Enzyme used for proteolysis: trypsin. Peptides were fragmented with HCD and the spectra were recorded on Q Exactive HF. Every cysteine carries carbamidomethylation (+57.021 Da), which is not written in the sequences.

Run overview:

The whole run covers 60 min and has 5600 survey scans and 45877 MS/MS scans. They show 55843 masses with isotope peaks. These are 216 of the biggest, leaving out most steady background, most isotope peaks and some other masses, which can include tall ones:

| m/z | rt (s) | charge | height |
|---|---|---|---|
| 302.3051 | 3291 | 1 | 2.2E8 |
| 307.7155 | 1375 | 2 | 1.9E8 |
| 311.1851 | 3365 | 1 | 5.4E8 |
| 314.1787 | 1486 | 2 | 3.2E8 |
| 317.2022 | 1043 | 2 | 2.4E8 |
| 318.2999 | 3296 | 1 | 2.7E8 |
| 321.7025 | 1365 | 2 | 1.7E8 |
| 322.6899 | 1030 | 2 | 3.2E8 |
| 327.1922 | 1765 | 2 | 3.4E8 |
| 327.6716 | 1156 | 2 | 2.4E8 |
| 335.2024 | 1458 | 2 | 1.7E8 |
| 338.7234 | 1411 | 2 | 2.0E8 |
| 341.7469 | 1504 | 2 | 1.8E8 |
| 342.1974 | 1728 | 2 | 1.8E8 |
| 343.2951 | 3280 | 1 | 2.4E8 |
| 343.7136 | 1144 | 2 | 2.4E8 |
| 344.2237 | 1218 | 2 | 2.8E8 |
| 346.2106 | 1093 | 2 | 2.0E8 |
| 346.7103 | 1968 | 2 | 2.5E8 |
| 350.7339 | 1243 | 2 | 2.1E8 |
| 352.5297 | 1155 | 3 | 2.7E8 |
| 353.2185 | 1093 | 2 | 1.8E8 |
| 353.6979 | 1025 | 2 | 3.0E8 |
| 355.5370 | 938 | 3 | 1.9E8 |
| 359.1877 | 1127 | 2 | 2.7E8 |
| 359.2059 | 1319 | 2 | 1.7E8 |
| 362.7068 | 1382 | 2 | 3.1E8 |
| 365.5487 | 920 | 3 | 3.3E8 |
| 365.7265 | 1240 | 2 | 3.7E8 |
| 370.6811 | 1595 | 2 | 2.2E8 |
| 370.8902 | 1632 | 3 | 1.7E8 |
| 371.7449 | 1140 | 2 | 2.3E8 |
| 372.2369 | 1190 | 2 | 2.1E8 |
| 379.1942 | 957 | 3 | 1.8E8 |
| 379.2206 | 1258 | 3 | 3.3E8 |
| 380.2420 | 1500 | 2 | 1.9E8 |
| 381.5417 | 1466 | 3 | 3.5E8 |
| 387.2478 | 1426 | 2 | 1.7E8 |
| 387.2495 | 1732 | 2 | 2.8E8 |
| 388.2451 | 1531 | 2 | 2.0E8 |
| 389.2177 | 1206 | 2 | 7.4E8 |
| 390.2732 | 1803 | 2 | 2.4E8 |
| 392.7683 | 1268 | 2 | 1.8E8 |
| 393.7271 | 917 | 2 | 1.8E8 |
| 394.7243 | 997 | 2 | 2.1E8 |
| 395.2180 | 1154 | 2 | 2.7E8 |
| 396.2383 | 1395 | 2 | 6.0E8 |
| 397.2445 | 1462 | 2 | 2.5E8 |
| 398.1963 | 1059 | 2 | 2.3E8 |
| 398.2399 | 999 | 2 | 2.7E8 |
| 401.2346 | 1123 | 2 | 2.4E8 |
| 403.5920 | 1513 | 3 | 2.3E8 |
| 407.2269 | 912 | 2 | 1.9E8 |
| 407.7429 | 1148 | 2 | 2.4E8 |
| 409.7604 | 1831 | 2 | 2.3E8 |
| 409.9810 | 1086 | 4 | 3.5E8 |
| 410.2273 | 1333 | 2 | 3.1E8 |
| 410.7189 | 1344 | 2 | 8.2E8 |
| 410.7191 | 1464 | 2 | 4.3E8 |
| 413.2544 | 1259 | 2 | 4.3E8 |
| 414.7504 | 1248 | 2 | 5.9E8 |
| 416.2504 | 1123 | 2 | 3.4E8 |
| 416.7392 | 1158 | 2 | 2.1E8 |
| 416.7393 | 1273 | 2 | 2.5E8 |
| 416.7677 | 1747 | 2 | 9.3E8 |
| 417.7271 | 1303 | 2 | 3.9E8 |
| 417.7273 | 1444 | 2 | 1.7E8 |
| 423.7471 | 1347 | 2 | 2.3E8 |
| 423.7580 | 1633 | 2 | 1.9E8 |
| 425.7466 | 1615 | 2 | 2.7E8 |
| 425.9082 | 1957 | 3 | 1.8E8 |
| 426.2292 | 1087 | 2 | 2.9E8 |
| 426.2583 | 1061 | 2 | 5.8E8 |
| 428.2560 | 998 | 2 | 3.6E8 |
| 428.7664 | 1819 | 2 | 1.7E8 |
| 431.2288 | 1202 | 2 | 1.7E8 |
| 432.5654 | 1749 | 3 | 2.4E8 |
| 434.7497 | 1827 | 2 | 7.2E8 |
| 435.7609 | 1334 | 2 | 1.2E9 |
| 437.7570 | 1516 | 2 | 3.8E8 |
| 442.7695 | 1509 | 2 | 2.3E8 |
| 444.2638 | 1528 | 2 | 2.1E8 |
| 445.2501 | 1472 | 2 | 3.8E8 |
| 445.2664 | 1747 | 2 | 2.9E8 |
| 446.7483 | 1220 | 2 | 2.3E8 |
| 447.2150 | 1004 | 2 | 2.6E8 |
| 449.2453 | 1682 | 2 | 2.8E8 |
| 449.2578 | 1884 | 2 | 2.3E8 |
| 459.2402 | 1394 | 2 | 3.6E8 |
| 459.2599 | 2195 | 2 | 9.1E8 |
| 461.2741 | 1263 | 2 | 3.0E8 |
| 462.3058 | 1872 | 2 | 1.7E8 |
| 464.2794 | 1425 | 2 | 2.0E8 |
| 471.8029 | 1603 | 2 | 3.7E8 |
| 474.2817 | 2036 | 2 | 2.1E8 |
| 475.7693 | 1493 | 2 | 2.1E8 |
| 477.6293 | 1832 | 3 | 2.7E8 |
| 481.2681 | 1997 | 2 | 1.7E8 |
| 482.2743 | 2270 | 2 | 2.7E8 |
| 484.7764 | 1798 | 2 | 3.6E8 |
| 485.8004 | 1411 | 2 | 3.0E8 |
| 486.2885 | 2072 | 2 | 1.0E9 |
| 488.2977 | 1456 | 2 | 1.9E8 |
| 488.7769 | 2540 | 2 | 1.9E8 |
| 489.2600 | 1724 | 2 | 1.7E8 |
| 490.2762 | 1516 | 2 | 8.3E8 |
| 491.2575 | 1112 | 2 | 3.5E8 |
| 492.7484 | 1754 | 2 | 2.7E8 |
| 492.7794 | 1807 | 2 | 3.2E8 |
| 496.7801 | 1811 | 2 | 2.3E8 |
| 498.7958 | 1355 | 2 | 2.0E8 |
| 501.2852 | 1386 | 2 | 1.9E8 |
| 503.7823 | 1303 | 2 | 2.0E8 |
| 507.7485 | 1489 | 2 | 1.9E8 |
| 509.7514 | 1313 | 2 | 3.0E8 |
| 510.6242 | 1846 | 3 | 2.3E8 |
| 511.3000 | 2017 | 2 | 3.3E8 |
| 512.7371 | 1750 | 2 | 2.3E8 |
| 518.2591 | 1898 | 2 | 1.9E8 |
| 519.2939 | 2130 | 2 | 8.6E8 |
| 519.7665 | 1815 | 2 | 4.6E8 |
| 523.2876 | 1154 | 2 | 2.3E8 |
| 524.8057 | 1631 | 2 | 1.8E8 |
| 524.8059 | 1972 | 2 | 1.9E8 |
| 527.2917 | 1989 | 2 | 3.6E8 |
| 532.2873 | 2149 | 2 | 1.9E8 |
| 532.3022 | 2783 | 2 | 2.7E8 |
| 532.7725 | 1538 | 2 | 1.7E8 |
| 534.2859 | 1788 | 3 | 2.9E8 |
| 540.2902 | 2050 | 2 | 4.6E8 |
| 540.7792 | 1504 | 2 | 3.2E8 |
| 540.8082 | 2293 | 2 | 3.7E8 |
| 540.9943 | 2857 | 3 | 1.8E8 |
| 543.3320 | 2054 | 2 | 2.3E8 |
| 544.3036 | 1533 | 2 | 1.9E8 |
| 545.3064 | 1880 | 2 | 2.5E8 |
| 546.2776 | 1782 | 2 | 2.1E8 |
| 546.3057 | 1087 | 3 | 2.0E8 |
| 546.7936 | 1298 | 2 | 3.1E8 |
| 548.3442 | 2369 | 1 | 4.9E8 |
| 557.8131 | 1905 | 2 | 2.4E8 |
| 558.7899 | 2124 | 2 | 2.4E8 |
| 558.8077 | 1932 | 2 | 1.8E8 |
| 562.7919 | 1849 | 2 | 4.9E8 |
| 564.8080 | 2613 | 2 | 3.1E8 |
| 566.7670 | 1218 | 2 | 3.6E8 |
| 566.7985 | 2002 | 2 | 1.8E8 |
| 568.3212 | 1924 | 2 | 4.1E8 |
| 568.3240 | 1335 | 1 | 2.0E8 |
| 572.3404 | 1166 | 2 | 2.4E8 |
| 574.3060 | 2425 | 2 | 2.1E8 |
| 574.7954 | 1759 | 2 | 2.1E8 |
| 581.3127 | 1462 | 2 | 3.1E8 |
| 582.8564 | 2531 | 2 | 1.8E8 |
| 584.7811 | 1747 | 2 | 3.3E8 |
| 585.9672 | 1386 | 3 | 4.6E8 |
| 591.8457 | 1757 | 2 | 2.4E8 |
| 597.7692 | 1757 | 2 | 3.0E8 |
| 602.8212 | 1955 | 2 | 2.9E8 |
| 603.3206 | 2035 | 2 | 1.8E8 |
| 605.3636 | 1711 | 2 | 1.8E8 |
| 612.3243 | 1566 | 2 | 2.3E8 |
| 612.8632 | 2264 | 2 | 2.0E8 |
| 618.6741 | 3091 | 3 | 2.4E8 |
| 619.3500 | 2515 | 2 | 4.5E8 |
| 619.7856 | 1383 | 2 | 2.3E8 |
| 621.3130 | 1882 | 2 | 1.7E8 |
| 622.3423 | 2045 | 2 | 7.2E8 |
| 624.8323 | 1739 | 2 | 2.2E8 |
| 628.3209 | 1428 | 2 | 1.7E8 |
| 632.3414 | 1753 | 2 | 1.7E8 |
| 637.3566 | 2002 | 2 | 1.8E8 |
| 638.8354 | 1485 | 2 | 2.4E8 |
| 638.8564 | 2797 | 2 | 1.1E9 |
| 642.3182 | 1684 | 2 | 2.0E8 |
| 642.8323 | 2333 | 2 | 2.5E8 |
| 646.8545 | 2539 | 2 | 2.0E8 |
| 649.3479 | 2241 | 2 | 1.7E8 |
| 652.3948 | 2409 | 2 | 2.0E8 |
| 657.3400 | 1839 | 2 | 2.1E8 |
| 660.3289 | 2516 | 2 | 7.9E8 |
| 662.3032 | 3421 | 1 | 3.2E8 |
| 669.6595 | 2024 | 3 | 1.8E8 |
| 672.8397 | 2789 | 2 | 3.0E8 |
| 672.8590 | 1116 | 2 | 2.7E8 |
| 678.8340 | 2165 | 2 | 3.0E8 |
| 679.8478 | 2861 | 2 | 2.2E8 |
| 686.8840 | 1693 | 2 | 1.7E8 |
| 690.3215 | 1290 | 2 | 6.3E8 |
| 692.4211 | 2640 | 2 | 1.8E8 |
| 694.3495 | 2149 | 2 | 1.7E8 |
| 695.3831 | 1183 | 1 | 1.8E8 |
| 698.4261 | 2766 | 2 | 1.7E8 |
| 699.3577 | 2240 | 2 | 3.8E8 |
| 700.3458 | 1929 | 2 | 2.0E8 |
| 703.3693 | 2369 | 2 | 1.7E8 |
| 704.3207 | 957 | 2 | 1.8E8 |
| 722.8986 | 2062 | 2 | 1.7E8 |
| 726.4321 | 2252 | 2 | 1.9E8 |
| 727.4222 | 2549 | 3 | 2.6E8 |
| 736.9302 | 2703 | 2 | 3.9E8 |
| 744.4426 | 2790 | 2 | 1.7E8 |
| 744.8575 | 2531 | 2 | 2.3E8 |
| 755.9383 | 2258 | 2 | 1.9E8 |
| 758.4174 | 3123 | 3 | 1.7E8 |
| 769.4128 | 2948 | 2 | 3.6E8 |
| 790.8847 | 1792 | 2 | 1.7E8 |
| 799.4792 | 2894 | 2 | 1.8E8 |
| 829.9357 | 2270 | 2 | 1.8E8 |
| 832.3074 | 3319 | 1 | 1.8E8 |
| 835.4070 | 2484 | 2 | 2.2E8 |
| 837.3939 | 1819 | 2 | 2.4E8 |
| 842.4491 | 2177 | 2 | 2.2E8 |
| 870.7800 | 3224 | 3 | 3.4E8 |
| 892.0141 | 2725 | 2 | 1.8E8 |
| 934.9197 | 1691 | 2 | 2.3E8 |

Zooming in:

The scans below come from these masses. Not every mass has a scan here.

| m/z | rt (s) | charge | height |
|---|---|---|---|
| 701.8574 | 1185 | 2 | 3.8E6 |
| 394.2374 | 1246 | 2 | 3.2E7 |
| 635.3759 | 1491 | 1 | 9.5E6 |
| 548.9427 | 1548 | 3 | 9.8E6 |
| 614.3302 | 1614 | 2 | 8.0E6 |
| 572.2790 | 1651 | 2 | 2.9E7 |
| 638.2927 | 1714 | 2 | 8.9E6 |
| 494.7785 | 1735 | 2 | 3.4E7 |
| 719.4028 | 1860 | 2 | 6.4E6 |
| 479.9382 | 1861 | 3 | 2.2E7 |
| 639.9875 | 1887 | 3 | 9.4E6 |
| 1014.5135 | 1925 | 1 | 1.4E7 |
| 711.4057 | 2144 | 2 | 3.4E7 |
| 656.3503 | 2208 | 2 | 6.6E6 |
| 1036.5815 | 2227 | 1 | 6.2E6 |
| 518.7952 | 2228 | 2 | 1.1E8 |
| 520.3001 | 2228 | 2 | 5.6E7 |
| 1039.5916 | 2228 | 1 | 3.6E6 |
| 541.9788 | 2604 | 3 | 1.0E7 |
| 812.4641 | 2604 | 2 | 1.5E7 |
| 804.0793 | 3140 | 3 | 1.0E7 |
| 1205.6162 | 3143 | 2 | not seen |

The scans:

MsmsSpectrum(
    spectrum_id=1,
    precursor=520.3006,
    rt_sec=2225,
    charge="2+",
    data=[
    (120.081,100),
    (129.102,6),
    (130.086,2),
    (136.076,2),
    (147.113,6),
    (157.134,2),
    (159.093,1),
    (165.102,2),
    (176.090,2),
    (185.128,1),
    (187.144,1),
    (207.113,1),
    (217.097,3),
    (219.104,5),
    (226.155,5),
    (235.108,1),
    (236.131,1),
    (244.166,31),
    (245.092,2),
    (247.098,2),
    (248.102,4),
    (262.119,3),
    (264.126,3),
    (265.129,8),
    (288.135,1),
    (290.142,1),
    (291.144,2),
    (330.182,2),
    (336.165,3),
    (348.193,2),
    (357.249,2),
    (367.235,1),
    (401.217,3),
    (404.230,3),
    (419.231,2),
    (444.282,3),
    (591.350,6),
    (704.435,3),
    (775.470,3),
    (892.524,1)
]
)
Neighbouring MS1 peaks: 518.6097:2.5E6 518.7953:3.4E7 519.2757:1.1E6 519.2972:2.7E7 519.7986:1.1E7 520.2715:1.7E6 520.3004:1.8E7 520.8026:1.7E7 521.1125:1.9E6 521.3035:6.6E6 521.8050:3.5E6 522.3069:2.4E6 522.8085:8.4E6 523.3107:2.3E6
Interpreted peaks:
147.113 y1 +K
244.166 y2 +P
357.249 y3 +L
444.282 y4 +S
591.350 y5 +F
704.435 y6 +L
775.470 y7 +A
262.119 b2 +FN
129.102 y1-H2O
130.086 y1-NH3
226.155 y2-H2O
245.092 b2-NH3
157.134 int(AL-CO)
185.128 int(AL)
207.113 int(FS-CO)
217.097 int(FS-H2O)
235.108 int(FS)
330.182 int(LFS-H2O)
348.193 int(LFS)
419.231 int(ALFS)
120.081 immonium F
ID: FNALFSLPK via the M+3 peak (confident, 99%)

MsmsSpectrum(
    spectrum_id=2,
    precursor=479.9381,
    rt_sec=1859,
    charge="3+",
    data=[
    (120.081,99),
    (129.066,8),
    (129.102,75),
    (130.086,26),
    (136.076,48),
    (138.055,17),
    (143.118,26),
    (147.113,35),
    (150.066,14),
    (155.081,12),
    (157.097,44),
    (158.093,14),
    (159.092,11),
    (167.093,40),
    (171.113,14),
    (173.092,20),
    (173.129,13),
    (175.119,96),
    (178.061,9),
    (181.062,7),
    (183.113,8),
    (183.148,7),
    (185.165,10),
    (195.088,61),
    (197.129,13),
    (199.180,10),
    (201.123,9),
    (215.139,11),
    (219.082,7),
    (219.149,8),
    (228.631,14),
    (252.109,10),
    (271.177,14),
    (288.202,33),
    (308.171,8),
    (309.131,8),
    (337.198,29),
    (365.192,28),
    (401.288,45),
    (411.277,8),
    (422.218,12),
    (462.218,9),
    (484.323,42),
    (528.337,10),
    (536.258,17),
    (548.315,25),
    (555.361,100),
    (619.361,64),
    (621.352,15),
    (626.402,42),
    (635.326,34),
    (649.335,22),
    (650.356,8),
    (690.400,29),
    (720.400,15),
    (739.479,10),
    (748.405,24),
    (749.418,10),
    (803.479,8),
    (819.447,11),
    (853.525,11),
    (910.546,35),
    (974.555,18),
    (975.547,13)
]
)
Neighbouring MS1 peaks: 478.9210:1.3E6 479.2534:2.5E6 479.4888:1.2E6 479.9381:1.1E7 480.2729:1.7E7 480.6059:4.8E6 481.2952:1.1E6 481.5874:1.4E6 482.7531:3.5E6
Interpreted peaks:
175.119 y1 +R
288.202 y2 +L
401.288 y3 +L
548.315 y4 +M[Oxidation]
619.361 y5 +A
690.400 y6 +A
803.479 y7 +L
974.555 y9 +GN
157.097 b2 +VG
635.326 b7
748.405 b8 +L
819.447 b9 +A
158.093 y1-NH3
271.177 y2-NH3
484.323 y4-CH4SO
555.361 y5-CH4SO
626.402 y6-CH4SO
739.479 y7-CH4SO
853.525 y8-CH4SO
910.546 y9-CH4SO
129.102 a2
252.109 int(GHG)
308.171 int(IGH)
309.131 int(HGN)
365.192 int(GIGH)
422.218 int(HGNL)
ID: VGIGHGNLAAM[Oxidation]LLR (possible, 50%); VGLGHGNLAAM[Oxidation]LLR (possible, 50%)
Mass alone cannot separate the I and L versions.

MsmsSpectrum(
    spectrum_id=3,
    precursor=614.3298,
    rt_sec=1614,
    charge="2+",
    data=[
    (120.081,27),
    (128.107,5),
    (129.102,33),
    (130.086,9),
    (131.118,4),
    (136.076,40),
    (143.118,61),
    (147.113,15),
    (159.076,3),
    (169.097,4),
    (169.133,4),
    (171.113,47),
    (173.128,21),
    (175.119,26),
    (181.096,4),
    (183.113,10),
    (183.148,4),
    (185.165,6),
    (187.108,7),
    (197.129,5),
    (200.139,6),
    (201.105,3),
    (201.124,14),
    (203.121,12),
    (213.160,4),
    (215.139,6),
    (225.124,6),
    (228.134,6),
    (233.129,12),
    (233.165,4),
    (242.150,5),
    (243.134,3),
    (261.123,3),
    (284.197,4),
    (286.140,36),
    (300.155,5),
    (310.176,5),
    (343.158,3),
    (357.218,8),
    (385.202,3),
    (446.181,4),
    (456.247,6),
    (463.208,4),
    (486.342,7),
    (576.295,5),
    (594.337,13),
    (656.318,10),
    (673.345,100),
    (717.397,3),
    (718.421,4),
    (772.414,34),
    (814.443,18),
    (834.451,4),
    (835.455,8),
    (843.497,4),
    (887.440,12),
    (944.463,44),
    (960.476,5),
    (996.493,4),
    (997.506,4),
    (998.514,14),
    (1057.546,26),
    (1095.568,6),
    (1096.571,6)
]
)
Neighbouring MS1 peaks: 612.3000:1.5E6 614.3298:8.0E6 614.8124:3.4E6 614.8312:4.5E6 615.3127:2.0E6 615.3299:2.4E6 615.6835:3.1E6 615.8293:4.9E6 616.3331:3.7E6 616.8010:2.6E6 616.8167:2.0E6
Interpreted peaks:
175.119 y1 +R
463.208 y3 +CQ
576.295 y4 +L
673.345 y5 +P
772.414 y6 +V
887.440 y7 +D
944.463 y8 +G
1057.546 y9 +L
171.113 b2 +AV
284.197 b3 +L
456.247 b5 +GD
446.181 y3-NH3
656.318 y5-NH3
143.118 a2
169.133 int(VP-CO)
185.165 int(VL-CO)
197.129 int(VP)
213.160 int(VL)
286.140 int(LGD)
ID: AVLGDVPLCQR (confident, 99%)

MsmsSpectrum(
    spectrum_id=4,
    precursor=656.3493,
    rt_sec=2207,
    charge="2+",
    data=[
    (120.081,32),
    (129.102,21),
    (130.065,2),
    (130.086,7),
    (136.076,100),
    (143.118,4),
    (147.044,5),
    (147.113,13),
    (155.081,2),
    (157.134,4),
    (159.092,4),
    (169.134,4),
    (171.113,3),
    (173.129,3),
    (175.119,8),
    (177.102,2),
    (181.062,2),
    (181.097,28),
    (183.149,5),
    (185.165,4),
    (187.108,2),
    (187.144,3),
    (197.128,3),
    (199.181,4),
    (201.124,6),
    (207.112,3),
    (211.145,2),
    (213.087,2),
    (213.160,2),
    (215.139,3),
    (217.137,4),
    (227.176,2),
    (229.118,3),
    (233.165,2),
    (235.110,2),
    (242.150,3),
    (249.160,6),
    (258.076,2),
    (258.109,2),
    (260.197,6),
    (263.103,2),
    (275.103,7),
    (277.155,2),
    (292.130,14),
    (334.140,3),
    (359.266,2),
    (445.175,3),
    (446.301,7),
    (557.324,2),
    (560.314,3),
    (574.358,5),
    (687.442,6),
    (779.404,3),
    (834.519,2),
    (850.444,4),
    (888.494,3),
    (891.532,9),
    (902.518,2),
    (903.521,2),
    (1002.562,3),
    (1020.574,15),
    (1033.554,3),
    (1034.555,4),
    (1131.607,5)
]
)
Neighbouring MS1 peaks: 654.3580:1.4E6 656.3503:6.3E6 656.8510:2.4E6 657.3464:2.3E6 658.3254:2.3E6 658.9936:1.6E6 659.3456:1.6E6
Interpreted peaks:
147.113 y1 +K
260.197 y2 +L
359.266 y3 +V
446.301 y4 +S
574.358 y5 +Q
687.442 y6 +L
891.532 y8 +GF
1020.574 y9 +E
292.130 b2 +YQ
129.102 y1-H2O
130.086 y1-NH3
1002.562 y9-H2O
1131.607 y10-NH3
275.103 b2-NH3
185.165 int(VL-CO)
187.108 int(SV)
213.160 int(VL)
242.150 int(LQ)
258.109 int(QE)
334.140 int(EGF)
120.081 immonium F
136.076 immonium Y
ID: YQEGFLQSVLK (confident, 99%)

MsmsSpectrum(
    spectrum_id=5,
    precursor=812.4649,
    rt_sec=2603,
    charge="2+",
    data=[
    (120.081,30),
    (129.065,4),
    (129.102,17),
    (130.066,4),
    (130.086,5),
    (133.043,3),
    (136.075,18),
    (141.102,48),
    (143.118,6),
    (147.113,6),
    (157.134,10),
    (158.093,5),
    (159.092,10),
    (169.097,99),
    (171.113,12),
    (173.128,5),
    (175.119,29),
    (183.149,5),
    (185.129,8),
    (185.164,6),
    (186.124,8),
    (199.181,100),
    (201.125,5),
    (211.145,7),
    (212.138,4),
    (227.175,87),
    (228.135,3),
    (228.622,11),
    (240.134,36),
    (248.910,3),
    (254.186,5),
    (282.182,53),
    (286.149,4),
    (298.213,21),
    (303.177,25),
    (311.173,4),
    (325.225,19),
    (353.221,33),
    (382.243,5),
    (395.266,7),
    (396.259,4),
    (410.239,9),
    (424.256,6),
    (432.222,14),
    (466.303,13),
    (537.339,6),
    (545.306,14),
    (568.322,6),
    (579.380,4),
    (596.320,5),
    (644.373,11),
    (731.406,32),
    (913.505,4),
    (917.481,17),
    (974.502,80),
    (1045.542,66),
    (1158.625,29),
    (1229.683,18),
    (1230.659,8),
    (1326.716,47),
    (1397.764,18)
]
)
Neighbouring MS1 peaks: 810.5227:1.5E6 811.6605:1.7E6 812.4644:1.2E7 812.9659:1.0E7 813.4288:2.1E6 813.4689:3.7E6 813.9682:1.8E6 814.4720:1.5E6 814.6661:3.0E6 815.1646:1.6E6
Interpreted peaks:
175.119 y1 +R
303.177 y2 +Q
432.222 y3 +E
545.306 y4 +L
644.373 y5 +V
731.406 y6 +S
917.481 y7 +W
974.502 y8 +G
1045.542 y9 +A
1158.625 y10 +L
1326.716 y12 +PA
1397.764 y13 +A
227.175 b2 +II
298.213 b3 +A
395.266 b4 +P
466.303 b5 +A
158.093 y1-NH3
286.149 y2-NH3
199.181 a2
129.065 int(AG)
141.102 int(AP-CO)
157.134 int(IA-CO)
169.097 int(AP)
185.129 int(IA)
240.134 int(APA)
282.182 int(IAP)
353.221 int(IAPA)
410.239 int(PALAG)
596.320 int(PALAGW)
159.092 immonium W
ID: IIAPALAGWSVLEQR (confident, 99%)

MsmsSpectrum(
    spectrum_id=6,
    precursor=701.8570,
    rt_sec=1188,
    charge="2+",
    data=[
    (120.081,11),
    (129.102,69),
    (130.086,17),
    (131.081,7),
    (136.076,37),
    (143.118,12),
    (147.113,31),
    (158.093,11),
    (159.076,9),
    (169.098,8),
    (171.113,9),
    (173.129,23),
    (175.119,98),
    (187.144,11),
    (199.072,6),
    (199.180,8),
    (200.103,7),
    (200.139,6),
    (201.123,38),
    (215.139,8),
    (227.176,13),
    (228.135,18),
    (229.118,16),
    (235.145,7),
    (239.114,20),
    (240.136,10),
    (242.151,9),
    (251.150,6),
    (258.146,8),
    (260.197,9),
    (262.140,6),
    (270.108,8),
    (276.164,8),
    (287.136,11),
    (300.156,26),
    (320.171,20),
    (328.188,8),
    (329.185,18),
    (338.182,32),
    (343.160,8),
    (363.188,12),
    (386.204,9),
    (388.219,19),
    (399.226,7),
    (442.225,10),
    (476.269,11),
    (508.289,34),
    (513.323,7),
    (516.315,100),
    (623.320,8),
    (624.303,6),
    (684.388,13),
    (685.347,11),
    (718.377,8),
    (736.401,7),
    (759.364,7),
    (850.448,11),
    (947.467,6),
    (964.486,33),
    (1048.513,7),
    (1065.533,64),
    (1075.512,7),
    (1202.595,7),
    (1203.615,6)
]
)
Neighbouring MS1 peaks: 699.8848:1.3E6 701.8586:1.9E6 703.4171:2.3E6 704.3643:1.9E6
Interpreted peaks:
175.119 y1 +R
508.289 y4 +YAV
623.320 y5 +D
736.401 y6 +L
850.448 y7 +N
964.486 y8 +N
1065.533 y9 +T
1202.595 y10 +H
201.123 b2 +SL
338.182 b3 +H
158.093 y1-NH3
947.467 y8-NH3
1048.513 y9-NH3
320.171 b3-H2O
173.129 a2
143.118 int(AV-CO)
171.113 int(AV)
200.139 int(NL-CO)
228.135 int(NL)
229.118 int(LD)
239.114 int(HT)
251.150 int(LH)
343.160 int(NLD)
136.076 immonium Y
ID: SLHTNNLDYAVR (confident, 99%)

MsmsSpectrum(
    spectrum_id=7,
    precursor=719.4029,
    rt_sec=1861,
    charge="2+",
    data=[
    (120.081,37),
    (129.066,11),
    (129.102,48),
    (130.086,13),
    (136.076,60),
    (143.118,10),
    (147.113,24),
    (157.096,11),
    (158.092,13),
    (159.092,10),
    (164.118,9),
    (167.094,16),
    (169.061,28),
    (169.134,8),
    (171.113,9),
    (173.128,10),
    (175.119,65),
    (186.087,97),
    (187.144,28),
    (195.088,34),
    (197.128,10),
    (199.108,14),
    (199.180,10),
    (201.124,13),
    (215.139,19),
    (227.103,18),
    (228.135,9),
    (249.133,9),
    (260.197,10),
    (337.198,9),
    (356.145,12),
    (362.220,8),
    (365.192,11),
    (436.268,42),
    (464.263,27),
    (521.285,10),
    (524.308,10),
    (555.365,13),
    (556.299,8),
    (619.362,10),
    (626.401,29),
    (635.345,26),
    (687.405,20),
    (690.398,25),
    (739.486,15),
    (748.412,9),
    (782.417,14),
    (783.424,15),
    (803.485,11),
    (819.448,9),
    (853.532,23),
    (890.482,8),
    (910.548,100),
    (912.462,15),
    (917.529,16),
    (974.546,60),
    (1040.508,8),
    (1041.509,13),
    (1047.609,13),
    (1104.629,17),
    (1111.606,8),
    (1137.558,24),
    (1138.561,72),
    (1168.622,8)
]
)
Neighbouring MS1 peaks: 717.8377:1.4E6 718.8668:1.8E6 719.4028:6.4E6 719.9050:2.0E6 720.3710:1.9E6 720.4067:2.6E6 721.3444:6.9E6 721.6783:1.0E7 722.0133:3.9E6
Interpreted peaks:
175.119 y1 +R
619.362 y5
690.398 y6 +A
803.485 y7 +L
917.529 y8 +N
974.546 y9 +G
1111.606 y10 +H
1168.622 y11 +G
157.096 b2 +VG
464.263 b5 +IGH
521.285 b6 +G
748.412 b8 +NL
819.448 b9 +A
890.482 b10 +A
158.092 y1-NH3
555.365 y5-CH4SO
626.401 y6-CH4SO
739.486 y7-CH4SO
853.532 y8-CH4SO
910.548 y9-CH4SO
1047.609 y10-CH4SO
1104.629 y11-CH4SO
129.102 a2
436.268 a5
687.405 precursor-CH4SO 2+
228.135 int(GIG)
365.192 int(GIGH)
ID: VGIGHGNLAAM[Oxidation]LLR (possible, 50%); VGLGHGNLAAM[Oxidation]LLR (possible, 50%)
Mass alone cannot separate the I and L versions.

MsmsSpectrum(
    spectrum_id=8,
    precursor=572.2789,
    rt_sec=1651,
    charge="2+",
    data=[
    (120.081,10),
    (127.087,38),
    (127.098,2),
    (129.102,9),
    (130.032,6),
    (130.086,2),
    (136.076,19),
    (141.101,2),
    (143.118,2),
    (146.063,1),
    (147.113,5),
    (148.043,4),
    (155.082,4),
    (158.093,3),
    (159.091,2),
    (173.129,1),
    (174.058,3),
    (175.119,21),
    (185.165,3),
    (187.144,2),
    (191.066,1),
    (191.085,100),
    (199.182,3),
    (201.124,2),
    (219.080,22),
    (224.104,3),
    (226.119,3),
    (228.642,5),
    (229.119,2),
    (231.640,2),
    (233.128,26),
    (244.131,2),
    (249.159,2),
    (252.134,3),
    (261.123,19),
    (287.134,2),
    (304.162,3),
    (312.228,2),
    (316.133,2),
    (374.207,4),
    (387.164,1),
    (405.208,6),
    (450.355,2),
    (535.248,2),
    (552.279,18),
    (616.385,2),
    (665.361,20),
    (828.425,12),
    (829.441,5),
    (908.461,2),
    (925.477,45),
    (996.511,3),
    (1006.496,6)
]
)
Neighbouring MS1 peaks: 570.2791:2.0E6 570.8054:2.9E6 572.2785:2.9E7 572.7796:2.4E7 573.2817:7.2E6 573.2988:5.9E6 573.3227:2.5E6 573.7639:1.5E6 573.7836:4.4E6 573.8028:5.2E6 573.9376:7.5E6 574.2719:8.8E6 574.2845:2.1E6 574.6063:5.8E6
Interpreted peaks:
175.119 y1 +R
304.162 y2 +E
405.208 y3 +T
552.279 y4 +F
665.361 y5 +I
828.425 y6 +Y
925.477 y7 +P
996.511 y8 +A
219.080 b2 +M[Oxidation]A
316.133 b3 +P
158.093 y1-NH3
287.134 y2-NH3
535.248 y4-NH3
155.082 b2-CH4SO
252.134 b3-CH4SO
191.085 a2
233.128 int(PY-CO)
261.123 int(PY)
374.207 int(PYI)
120.081 immonium F
136.076 immonium Y
ID: M[Oxidation]APYIFTER (confident, 99%)

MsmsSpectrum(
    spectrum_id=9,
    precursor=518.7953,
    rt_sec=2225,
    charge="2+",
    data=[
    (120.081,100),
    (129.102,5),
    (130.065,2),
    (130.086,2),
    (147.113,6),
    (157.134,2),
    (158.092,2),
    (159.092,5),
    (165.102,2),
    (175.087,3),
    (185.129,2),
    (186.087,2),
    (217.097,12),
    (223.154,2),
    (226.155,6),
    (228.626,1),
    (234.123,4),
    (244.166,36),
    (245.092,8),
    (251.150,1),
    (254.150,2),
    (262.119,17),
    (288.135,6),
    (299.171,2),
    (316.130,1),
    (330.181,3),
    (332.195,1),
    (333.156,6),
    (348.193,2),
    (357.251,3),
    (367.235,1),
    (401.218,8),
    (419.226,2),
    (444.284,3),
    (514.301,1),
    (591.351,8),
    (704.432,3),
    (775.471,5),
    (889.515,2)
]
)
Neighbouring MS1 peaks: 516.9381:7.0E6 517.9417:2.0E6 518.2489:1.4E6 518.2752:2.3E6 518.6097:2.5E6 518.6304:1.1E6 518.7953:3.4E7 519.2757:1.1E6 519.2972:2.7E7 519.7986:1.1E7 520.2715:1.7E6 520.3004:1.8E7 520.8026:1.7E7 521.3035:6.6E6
Interpreted peaks:
147.113 y1 +K
244.166 y2 +P
357.251 y3 +L
444.284 y4 +S
591.351 y5 +F
704.432 y6 +L
775.471 y7 +A
889.515 y8 +N
262.119 b2 +FN
333.156 b3 +A
129.102 y1-H2O
130.086 y1-NH3
226.155 y2-H2O
245.092 b2-NH3
316.130 b3-NH3
234.123 a2
157.134 int(AL-CO)
158.092 int(NA-CO)
185.129 int(AL)
186.087 int(NA)
299.171 int(NAL)
330.181 int(LFS-H2O)
332.195 int(ALF)
348.193 int(LFS)
419.226 int(ALFS)
120.081 immonium F
ID: FNALFSLPK (confident, 99%)

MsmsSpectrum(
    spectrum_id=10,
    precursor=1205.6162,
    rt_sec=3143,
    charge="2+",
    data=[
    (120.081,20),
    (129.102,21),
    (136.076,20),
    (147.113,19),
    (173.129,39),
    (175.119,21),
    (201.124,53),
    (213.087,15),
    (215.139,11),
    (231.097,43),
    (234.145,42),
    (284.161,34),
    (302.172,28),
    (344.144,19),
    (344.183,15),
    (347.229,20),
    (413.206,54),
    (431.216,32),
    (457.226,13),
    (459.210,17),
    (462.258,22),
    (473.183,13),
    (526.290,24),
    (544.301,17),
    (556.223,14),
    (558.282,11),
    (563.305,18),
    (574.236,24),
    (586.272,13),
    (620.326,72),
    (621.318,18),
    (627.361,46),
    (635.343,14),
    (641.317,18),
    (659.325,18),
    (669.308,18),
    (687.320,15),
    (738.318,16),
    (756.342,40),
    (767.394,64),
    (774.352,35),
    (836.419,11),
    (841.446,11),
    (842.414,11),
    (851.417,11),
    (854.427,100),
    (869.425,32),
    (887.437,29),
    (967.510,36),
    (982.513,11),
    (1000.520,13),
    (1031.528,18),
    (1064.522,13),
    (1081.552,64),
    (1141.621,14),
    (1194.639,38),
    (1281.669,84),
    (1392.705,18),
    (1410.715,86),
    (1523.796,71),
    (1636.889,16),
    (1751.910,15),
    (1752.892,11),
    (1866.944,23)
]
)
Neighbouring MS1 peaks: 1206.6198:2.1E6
Interpreted peaks:
147.113 y1 +K
234.145 y2 +S
347.229 y3 +I
462.258 y4 +D
563.305 y5 +T
620.326 y6 +G
767.394 y7 +F
854.427 y8 +S
967.510 y9 +L
1081.552 y10 +N
1194.639 y11 +L
1281.669 y12 +S
1410.715 y13 +E
1523.796 y14 +L
1636.889 y15 +L
1751.910 y16 +D
1866.944 y17 +D
201.124 b2 +SL
302.172 b3 +T
431.216 b4 +E
544.301 b5 +L
659.325 b6 +D
774.352 b7 +D
887.437 b8 +L
1000.520 b9 +L
129.102 y1-H2O
836.419 y8-H2O
1064.522 y10-NH3
1392.705 y13-H2O
284.161 b3-H2O
413.206 b4-H2O
526.290 b5-H2O
641.317 b6-H2O
756.342 b7-H2O
869.425 b8-H2O
982.513 b9-H2O
173.129 a2
213.087 int(TE-H2O)
215.139 int(LT)
231.097 int(TE)
344.144 int(LDD)
344.183 int(LTE)
459.210 int(TELD)
120.081 immonium F
ID: SLTELDDLLESLNLSFGTDISK (confident, 99%)

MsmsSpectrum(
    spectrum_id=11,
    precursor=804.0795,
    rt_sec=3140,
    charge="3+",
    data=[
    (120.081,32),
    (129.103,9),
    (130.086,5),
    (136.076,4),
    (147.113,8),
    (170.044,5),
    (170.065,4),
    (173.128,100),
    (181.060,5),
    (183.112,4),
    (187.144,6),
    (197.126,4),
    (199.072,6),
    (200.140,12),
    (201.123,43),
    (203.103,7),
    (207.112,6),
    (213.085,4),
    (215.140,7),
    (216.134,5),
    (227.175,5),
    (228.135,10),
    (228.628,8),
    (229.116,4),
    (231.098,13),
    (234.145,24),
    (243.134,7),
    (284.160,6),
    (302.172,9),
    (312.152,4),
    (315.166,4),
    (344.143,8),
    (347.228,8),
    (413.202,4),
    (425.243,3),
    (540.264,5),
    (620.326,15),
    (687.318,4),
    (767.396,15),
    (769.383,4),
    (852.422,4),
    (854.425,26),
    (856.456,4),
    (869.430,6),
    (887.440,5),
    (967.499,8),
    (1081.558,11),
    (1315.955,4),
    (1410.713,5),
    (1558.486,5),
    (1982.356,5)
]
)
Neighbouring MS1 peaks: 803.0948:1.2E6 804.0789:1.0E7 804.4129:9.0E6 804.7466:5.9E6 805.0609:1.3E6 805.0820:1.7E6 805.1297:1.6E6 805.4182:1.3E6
The same neutral mass as scan 10, at another charge and at about the same time. Shared peaks include scan 10's y2, y3, y6, y7, y8, y9, y10 and y13.
Interpreted peaks:
147.113 y1 +K
234.145 y2 +S
347.228 y3 +I
620.326 y6 +GTD
767.396 y7 +F
854.425 y8 +S
967.499 y9 +L
1081.558 y10 +N
1410.713 y13 +ESL
201.123 b2 +SL
302.172 b3 +T
887.440 b8
129.103 y1-H2O
130.086 y1-NH3
216.134 y2-H2O
183.112 b2-H2O
284.160 b3-H2O
413.202 b4-H2O
869.430 b8-H2O
173.128 a2
187.144 int(LT-CO)
200.140 int(LN-CO)
203.103 int(TE-CO)
213.085 int(TE-H2O)
215.140 int(LT)
227.175 int(LL)
228.135 int(LN)
229.116 int(LD)
231.098 int(TE)
243.134 int(EL)
315.166 int(SLN)
344.143 int(LDD)
120.081 immonium F
ID: SLTELDDLLESLNLSFGTDISK (confident, 99%)

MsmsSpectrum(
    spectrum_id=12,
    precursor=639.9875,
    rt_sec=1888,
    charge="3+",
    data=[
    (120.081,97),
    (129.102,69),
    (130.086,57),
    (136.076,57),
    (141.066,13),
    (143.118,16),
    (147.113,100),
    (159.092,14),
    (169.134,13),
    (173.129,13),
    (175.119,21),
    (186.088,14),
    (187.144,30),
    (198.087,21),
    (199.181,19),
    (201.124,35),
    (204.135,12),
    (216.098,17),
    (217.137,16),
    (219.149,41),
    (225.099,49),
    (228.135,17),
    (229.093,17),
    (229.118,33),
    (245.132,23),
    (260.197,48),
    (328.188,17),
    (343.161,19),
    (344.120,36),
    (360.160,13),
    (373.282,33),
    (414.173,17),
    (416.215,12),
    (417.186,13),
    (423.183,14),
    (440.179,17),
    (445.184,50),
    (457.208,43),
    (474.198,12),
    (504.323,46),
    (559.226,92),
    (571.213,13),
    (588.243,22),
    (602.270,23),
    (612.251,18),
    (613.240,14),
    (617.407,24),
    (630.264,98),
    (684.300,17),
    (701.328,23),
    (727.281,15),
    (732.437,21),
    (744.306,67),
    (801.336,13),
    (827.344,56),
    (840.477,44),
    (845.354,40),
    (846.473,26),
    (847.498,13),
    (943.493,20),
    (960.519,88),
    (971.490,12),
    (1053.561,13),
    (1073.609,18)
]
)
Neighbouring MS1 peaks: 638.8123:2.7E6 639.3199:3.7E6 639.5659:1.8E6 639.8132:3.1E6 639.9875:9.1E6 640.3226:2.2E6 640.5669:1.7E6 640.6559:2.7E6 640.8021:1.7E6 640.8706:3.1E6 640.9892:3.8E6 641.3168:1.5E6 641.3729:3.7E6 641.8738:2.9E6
Interpreted peaks:
147.113 y1 +K
260.197 y2 +I
373.282 y3 +L
187.144 y3 2+
504.323 y4 +M
617.407 y5 +I
732.437 y6 +D
846.473 y7 +N
960.519 y8 +N
1073.609 y9 +L
225.099 b2 +HS
445.184 b4 +GY
559.226 b5 +N
630.264 b6 +A
744.306 b7 +N
845.354 b8 +T
423.183 b8 2+
129.102 y1-H2O
130.086 y1-NH3
943.493 y8-NH3
612.251 b6-H2O
613.240 b6-NH3
727.281 b7-NH3
827.344 b8-H2O
414.173 b8-H2O 2+
417.186 a4
602.270 a6
186.088 int(NA)
198.087 int(NT-H2O)
201.124 int(DI-CO)
216.098 int(NT)
217.137 int(IM-CO)
228.135 int(LN)
229.093 int(NN)
229.118 int(DI)
245.132 int(IM)
343.161 int(NDI)
344.120 int(NND)
360.160 int(DIM)
457.208 int(LNND)
136.076 immonium Y
ID: HSGYNANTLNNDIMLIK (confident, 99%)

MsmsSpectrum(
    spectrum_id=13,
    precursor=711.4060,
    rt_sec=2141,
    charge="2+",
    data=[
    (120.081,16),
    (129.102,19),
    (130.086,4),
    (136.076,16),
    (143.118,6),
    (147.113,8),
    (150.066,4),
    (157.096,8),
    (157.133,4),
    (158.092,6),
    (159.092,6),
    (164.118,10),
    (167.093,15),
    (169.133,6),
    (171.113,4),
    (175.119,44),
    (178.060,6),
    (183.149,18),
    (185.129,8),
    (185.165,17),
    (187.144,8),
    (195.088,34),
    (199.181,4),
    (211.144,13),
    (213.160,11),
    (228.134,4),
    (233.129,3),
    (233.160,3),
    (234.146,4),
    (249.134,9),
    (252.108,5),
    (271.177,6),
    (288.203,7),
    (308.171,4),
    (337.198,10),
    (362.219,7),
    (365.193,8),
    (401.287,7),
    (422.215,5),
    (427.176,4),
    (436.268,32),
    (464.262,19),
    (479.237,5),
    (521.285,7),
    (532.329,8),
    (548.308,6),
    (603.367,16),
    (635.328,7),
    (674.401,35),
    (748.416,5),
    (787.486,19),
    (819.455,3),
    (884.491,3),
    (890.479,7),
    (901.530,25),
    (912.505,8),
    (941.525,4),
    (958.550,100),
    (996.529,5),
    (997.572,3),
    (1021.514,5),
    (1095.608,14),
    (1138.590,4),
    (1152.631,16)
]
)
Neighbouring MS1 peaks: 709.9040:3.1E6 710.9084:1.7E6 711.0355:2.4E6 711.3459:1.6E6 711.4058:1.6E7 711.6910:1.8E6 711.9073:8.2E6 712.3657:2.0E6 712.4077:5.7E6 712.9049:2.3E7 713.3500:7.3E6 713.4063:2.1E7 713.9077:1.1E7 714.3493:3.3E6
Interpreted peaks:
175.119 y1 +R
288.203 y2 +L
401.287 y3 +L
532.329 y4 +M
603.367 y5 +A
674.401 y6 +A
787.486 y7 +L
901.530 y8 +N
958.550 y9 +G
1095.608 y10 +H
548.308 y10 2+
1152.631 y11 +G
157.096 b2 +VG
464.262 b5 +IGH
521.285 b6 +G
635.328 b7 +N
748.416 b8 +L
819.455 b9 +A
890.479 b10 +A
158.092 y1-NH3
271.177 y2-NH3
941.525 y9-NH3
129.102 a2
436.268 a5
143.118 int(GI-CO)
157.133 int(LA-CO)
167.093 int(GH-CO)
171.113 int(GI)
185.129 int(LA)
195.088 int(GH)
228.134 int(NL)
252.108 int(GHG)
308.171 int(IGH)
365.193 int(GIGH)
422.215 int(HGNL)
ID: VGIGHGNLAAMLLR (possible, 50%); VGLGHGNLAAMLLR (possible, 50%)
Mass alone cannot separate the I and L versions.

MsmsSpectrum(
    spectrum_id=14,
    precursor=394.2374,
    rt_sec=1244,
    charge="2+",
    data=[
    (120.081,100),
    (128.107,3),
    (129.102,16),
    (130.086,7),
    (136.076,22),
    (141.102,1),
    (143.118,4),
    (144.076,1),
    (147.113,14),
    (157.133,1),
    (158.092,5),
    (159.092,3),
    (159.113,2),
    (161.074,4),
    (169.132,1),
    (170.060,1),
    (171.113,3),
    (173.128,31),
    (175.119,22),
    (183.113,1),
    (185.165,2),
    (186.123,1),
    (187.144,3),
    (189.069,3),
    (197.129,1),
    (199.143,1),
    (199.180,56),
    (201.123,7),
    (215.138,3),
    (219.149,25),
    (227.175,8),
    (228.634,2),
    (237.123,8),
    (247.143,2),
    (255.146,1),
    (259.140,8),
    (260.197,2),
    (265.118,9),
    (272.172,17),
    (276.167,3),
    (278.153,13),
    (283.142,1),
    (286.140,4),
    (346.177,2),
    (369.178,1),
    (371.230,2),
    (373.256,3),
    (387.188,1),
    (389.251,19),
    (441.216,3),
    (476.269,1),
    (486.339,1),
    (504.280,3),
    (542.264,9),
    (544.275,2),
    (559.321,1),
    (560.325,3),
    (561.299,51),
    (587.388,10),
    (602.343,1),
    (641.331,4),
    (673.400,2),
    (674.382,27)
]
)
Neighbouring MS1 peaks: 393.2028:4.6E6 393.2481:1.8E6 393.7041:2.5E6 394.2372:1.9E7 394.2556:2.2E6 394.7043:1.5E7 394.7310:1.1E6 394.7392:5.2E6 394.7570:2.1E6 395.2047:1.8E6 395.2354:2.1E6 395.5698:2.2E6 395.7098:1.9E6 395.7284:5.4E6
Interpreted peaks:
175.119 y1 +R
276.167 y2 +T
389.251 y3 +I
504.280 y4 +D
561.299 y5 +G
674.382 y6 +L
227.175 b2 +IL
158.092 y1-NH3
259.140 y2-NH3
544.275 y5-NH3
199.180 a2
286.140 int(LGD)
387.188 int(GDIT)
ID: ILGDITR (confident, 99%)

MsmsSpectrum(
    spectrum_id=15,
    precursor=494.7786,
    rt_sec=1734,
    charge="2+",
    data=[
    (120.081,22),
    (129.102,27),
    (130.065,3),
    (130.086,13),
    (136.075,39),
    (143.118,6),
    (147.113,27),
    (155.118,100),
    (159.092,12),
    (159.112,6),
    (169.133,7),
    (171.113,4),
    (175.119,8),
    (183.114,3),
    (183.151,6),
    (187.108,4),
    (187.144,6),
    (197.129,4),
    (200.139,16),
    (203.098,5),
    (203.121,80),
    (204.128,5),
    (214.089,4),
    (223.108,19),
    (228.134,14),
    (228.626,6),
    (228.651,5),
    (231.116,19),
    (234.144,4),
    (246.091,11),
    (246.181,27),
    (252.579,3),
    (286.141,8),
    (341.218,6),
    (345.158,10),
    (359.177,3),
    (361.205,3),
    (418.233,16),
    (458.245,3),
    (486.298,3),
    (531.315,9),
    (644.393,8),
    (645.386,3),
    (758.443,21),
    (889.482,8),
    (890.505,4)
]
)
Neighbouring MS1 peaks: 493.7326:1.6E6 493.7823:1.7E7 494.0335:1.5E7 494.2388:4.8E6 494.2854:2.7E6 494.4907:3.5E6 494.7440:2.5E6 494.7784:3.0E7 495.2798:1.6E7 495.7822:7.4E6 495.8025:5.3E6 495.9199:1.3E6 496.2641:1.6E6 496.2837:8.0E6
Interpreted peaks:
147.113 y1 +K
246.181 y2 +V
361.205 y3 +D
418.233 y4 +G
531.315 y5 +I
644.393 y6 +L
758.443 y7 +N
889.482 y8 +M
231.116 b2 +VM
345.158 b3 +N
458.245 b4 +L
129.102 y1-H2O
130.086 y1-NH3
203.121 a2
286.141 int(IGD)
341.218 int(NLI)
359.177 int(MNL)
ID: VMNLIGDVK (confident, 99%)

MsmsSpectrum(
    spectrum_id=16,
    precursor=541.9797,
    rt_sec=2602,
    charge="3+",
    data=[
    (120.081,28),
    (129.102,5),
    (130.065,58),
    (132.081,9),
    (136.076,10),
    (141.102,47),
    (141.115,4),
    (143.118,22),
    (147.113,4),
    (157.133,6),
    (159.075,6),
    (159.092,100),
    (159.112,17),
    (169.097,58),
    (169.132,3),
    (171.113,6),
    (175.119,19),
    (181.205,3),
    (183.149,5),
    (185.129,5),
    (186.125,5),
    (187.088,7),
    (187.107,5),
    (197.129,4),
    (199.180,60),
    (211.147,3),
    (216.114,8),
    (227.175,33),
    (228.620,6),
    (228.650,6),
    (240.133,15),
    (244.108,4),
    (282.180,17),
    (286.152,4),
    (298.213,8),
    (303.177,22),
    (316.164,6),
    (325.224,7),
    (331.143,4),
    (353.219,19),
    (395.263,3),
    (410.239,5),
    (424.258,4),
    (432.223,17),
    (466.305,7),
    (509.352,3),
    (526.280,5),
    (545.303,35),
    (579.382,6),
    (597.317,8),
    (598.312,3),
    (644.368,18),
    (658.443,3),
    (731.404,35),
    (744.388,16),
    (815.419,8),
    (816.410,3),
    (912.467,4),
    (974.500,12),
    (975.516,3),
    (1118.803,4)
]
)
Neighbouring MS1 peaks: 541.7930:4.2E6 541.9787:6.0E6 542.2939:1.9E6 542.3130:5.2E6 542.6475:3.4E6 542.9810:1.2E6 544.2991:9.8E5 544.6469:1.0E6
Same neutral mass as scan 5, in a different charge state and at about the same time. Recurring here: that scan's b5, y1, y2, y3, y4, y5, y6 and y8.
Interpreted peaks:
175.119 y1 +R
303.177 y2 +Q
432.223 y3 +E
545.303 y4 +L
644.368 y5 +V
731.404 y6 +S
974.500 y8 +GW
227.175 b2 +II
298.213 b3 +A
395.263 b4 +P
466.305 b5 +A
579.382 b6 +L
286.152 y2-NH3
199.180 a2
141.102 int(AP-CO)
157.133 int(IA-CO)
159.112 int(SV-CO)
169.097 int(AP)
185.129 int(IA)
187.107 int(SV)
216.114 int(GW-CO)
240.133 int(APA)
244.108 int(GW)
282.180 int(IAP)
353.219 int(IAPA)
410.239 int(PALAG)
159.092 immonium W
ID: IIAPALAGWSVLEQR (confident, 99%)

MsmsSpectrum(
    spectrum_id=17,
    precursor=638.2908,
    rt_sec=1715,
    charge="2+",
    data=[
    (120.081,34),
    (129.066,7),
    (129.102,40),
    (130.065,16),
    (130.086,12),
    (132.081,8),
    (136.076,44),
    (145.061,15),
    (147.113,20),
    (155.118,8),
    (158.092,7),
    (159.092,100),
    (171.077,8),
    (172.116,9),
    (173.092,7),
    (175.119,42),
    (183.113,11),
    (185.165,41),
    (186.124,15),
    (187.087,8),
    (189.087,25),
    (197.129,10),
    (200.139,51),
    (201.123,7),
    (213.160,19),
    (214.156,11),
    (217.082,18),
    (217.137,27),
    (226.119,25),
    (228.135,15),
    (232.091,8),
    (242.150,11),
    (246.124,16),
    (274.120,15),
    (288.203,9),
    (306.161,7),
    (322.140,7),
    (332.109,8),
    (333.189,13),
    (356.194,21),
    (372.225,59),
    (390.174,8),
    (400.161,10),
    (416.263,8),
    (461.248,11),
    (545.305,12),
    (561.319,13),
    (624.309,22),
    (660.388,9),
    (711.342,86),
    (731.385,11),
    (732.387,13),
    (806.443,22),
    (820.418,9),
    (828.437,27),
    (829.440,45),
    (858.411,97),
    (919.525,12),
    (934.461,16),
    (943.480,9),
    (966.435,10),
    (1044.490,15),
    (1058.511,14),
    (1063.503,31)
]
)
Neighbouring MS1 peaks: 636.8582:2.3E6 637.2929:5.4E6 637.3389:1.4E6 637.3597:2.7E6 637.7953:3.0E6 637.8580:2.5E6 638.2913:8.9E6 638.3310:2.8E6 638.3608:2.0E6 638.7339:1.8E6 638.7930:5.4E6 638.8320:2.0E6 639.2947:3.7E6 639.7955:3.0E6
Interpreted peaks:
175.119 y1 +R
333.189 y3 +GT
461.248 y4 +Q
624.309 y5 +Y
711.342 y6 +S
858.411 y7 +F
1044.490 y8 +W
145.061 b2 +SG
232.091 b3 +S
158.092 y1-NH3
400.161 b4-H2O
120.081 immonium F
136.076 immonium Y
159.092 immonium W
ID: SGSWFSYQGTR (confident, 99%)
Probable second peptide in the scan: LVENCVCLLR, 2+, precursor 638.33. Ions: b2 213.160, y2 288.203, y4 561.319, y5 660.388, y6 820.418, y7 934.461, y8 1063.503

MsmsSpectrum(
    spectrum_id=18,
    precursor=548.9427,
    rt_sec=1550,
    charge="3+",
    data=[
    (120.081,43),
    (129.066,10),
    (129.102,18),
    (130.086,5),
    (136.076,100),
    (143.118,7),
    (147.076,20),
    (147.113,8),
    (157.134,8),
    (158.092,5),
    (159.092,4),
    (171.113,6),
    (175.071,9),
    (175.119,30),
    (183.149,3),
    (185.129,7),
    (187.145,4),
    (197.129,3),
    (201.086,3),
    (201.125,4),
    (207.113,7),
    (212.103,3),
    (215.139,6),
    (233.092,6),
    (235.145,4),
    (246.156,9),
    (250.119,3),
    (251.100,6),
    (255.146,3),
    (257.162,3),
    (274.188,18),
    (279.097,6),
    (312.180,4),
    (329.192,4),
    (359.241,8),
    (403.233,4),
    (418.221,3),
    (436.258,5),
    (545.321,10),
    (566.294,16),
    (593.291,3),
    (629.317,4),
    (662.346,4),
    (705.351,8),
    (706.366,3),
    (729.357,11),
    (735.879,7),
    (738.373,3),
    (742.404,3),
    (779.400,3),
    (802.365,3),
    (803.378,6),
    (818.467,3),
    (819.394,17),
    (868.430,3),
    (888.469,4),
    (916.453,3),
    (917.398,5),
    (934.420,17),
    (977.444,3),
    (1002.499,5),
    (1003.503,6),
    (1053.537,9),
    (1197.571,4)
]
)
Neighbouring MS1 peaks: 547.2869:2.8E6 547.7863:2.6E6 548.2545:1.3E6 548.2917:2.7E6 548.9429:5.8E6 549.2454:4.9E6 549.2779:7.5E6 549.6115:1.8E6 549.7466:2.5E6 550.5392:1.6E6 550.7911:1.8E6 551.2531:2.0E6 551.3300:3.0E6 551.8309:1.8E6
Interpreted peaks:
175.119 y1 +R
274.188 y2 +V
403.233 y3 +E
566.294 y4 +Y
729.357 y5 +Y
1053.537 y8 +PNL
662.346 y10 2+ +NR
735.879 y11 2+ +F
779.400 y12 2+ +S
175.071 b2 +SS
803.378 b7
158.092 y1-NH3
257.162 y2-NH3
147.076 a2
212.103 int(PN)
418.221 int(FNR)
120.081 immonium F
136.076 immonium Y
ID: SSFNRPNLYYEVR (confident, 99%)

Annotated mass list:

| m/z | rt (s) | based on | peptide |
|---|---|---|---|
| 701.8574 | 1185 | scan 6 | SLHTNNLDYAVR |
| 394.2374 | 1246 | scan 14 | ILGDITR |
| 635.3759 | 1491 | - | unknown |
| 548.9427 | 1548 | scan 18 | SSFNRPNLYYEVR |
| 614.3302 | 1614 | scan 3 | AVLGDVPLCQR |
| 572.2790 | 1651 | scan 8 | M[Oxidation]APYIFTER |
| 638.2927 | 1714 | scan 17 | SGSWFSYQGTR |
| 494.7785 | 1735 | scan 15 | VMNLIGDVK |
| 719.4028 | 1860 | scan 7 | VGIGHGNLAAM[Oxidation]LLR (I or L uncertain) |
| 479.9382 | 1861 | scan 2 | VGIGHGNLAAM[Oxidation]LLR (I or L uncertain) |
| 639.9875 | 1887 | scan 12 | HSGYNANTLNNDIMLIK |
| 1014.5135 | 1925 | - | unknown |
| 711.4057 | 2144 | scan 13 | VGIGHGNLAAMLLR (I or L uncertain) |
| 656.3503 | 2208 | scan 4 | YQEGFLQSVLK |
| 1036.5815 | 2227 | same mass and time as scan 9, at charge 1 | FNALFSLPK |
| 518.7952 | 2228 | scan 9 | FNALFSLPK |
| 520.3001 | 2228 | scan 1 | FNALFSLPK via the M+3 peak |
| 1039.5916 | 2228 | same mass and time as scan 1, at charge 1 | FNALFSLPK via the M+3 peak |
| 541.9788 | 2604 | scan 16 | IIAPALAGWSVLEQR |
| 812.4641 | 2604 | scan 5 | IIAPALAGWSVLEQR |
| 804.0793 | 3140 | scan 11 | SLTELDDLLESLNLSFGTDISK |
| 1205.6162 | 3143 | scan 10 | SLTELDDLLESLNLSFGTDISK |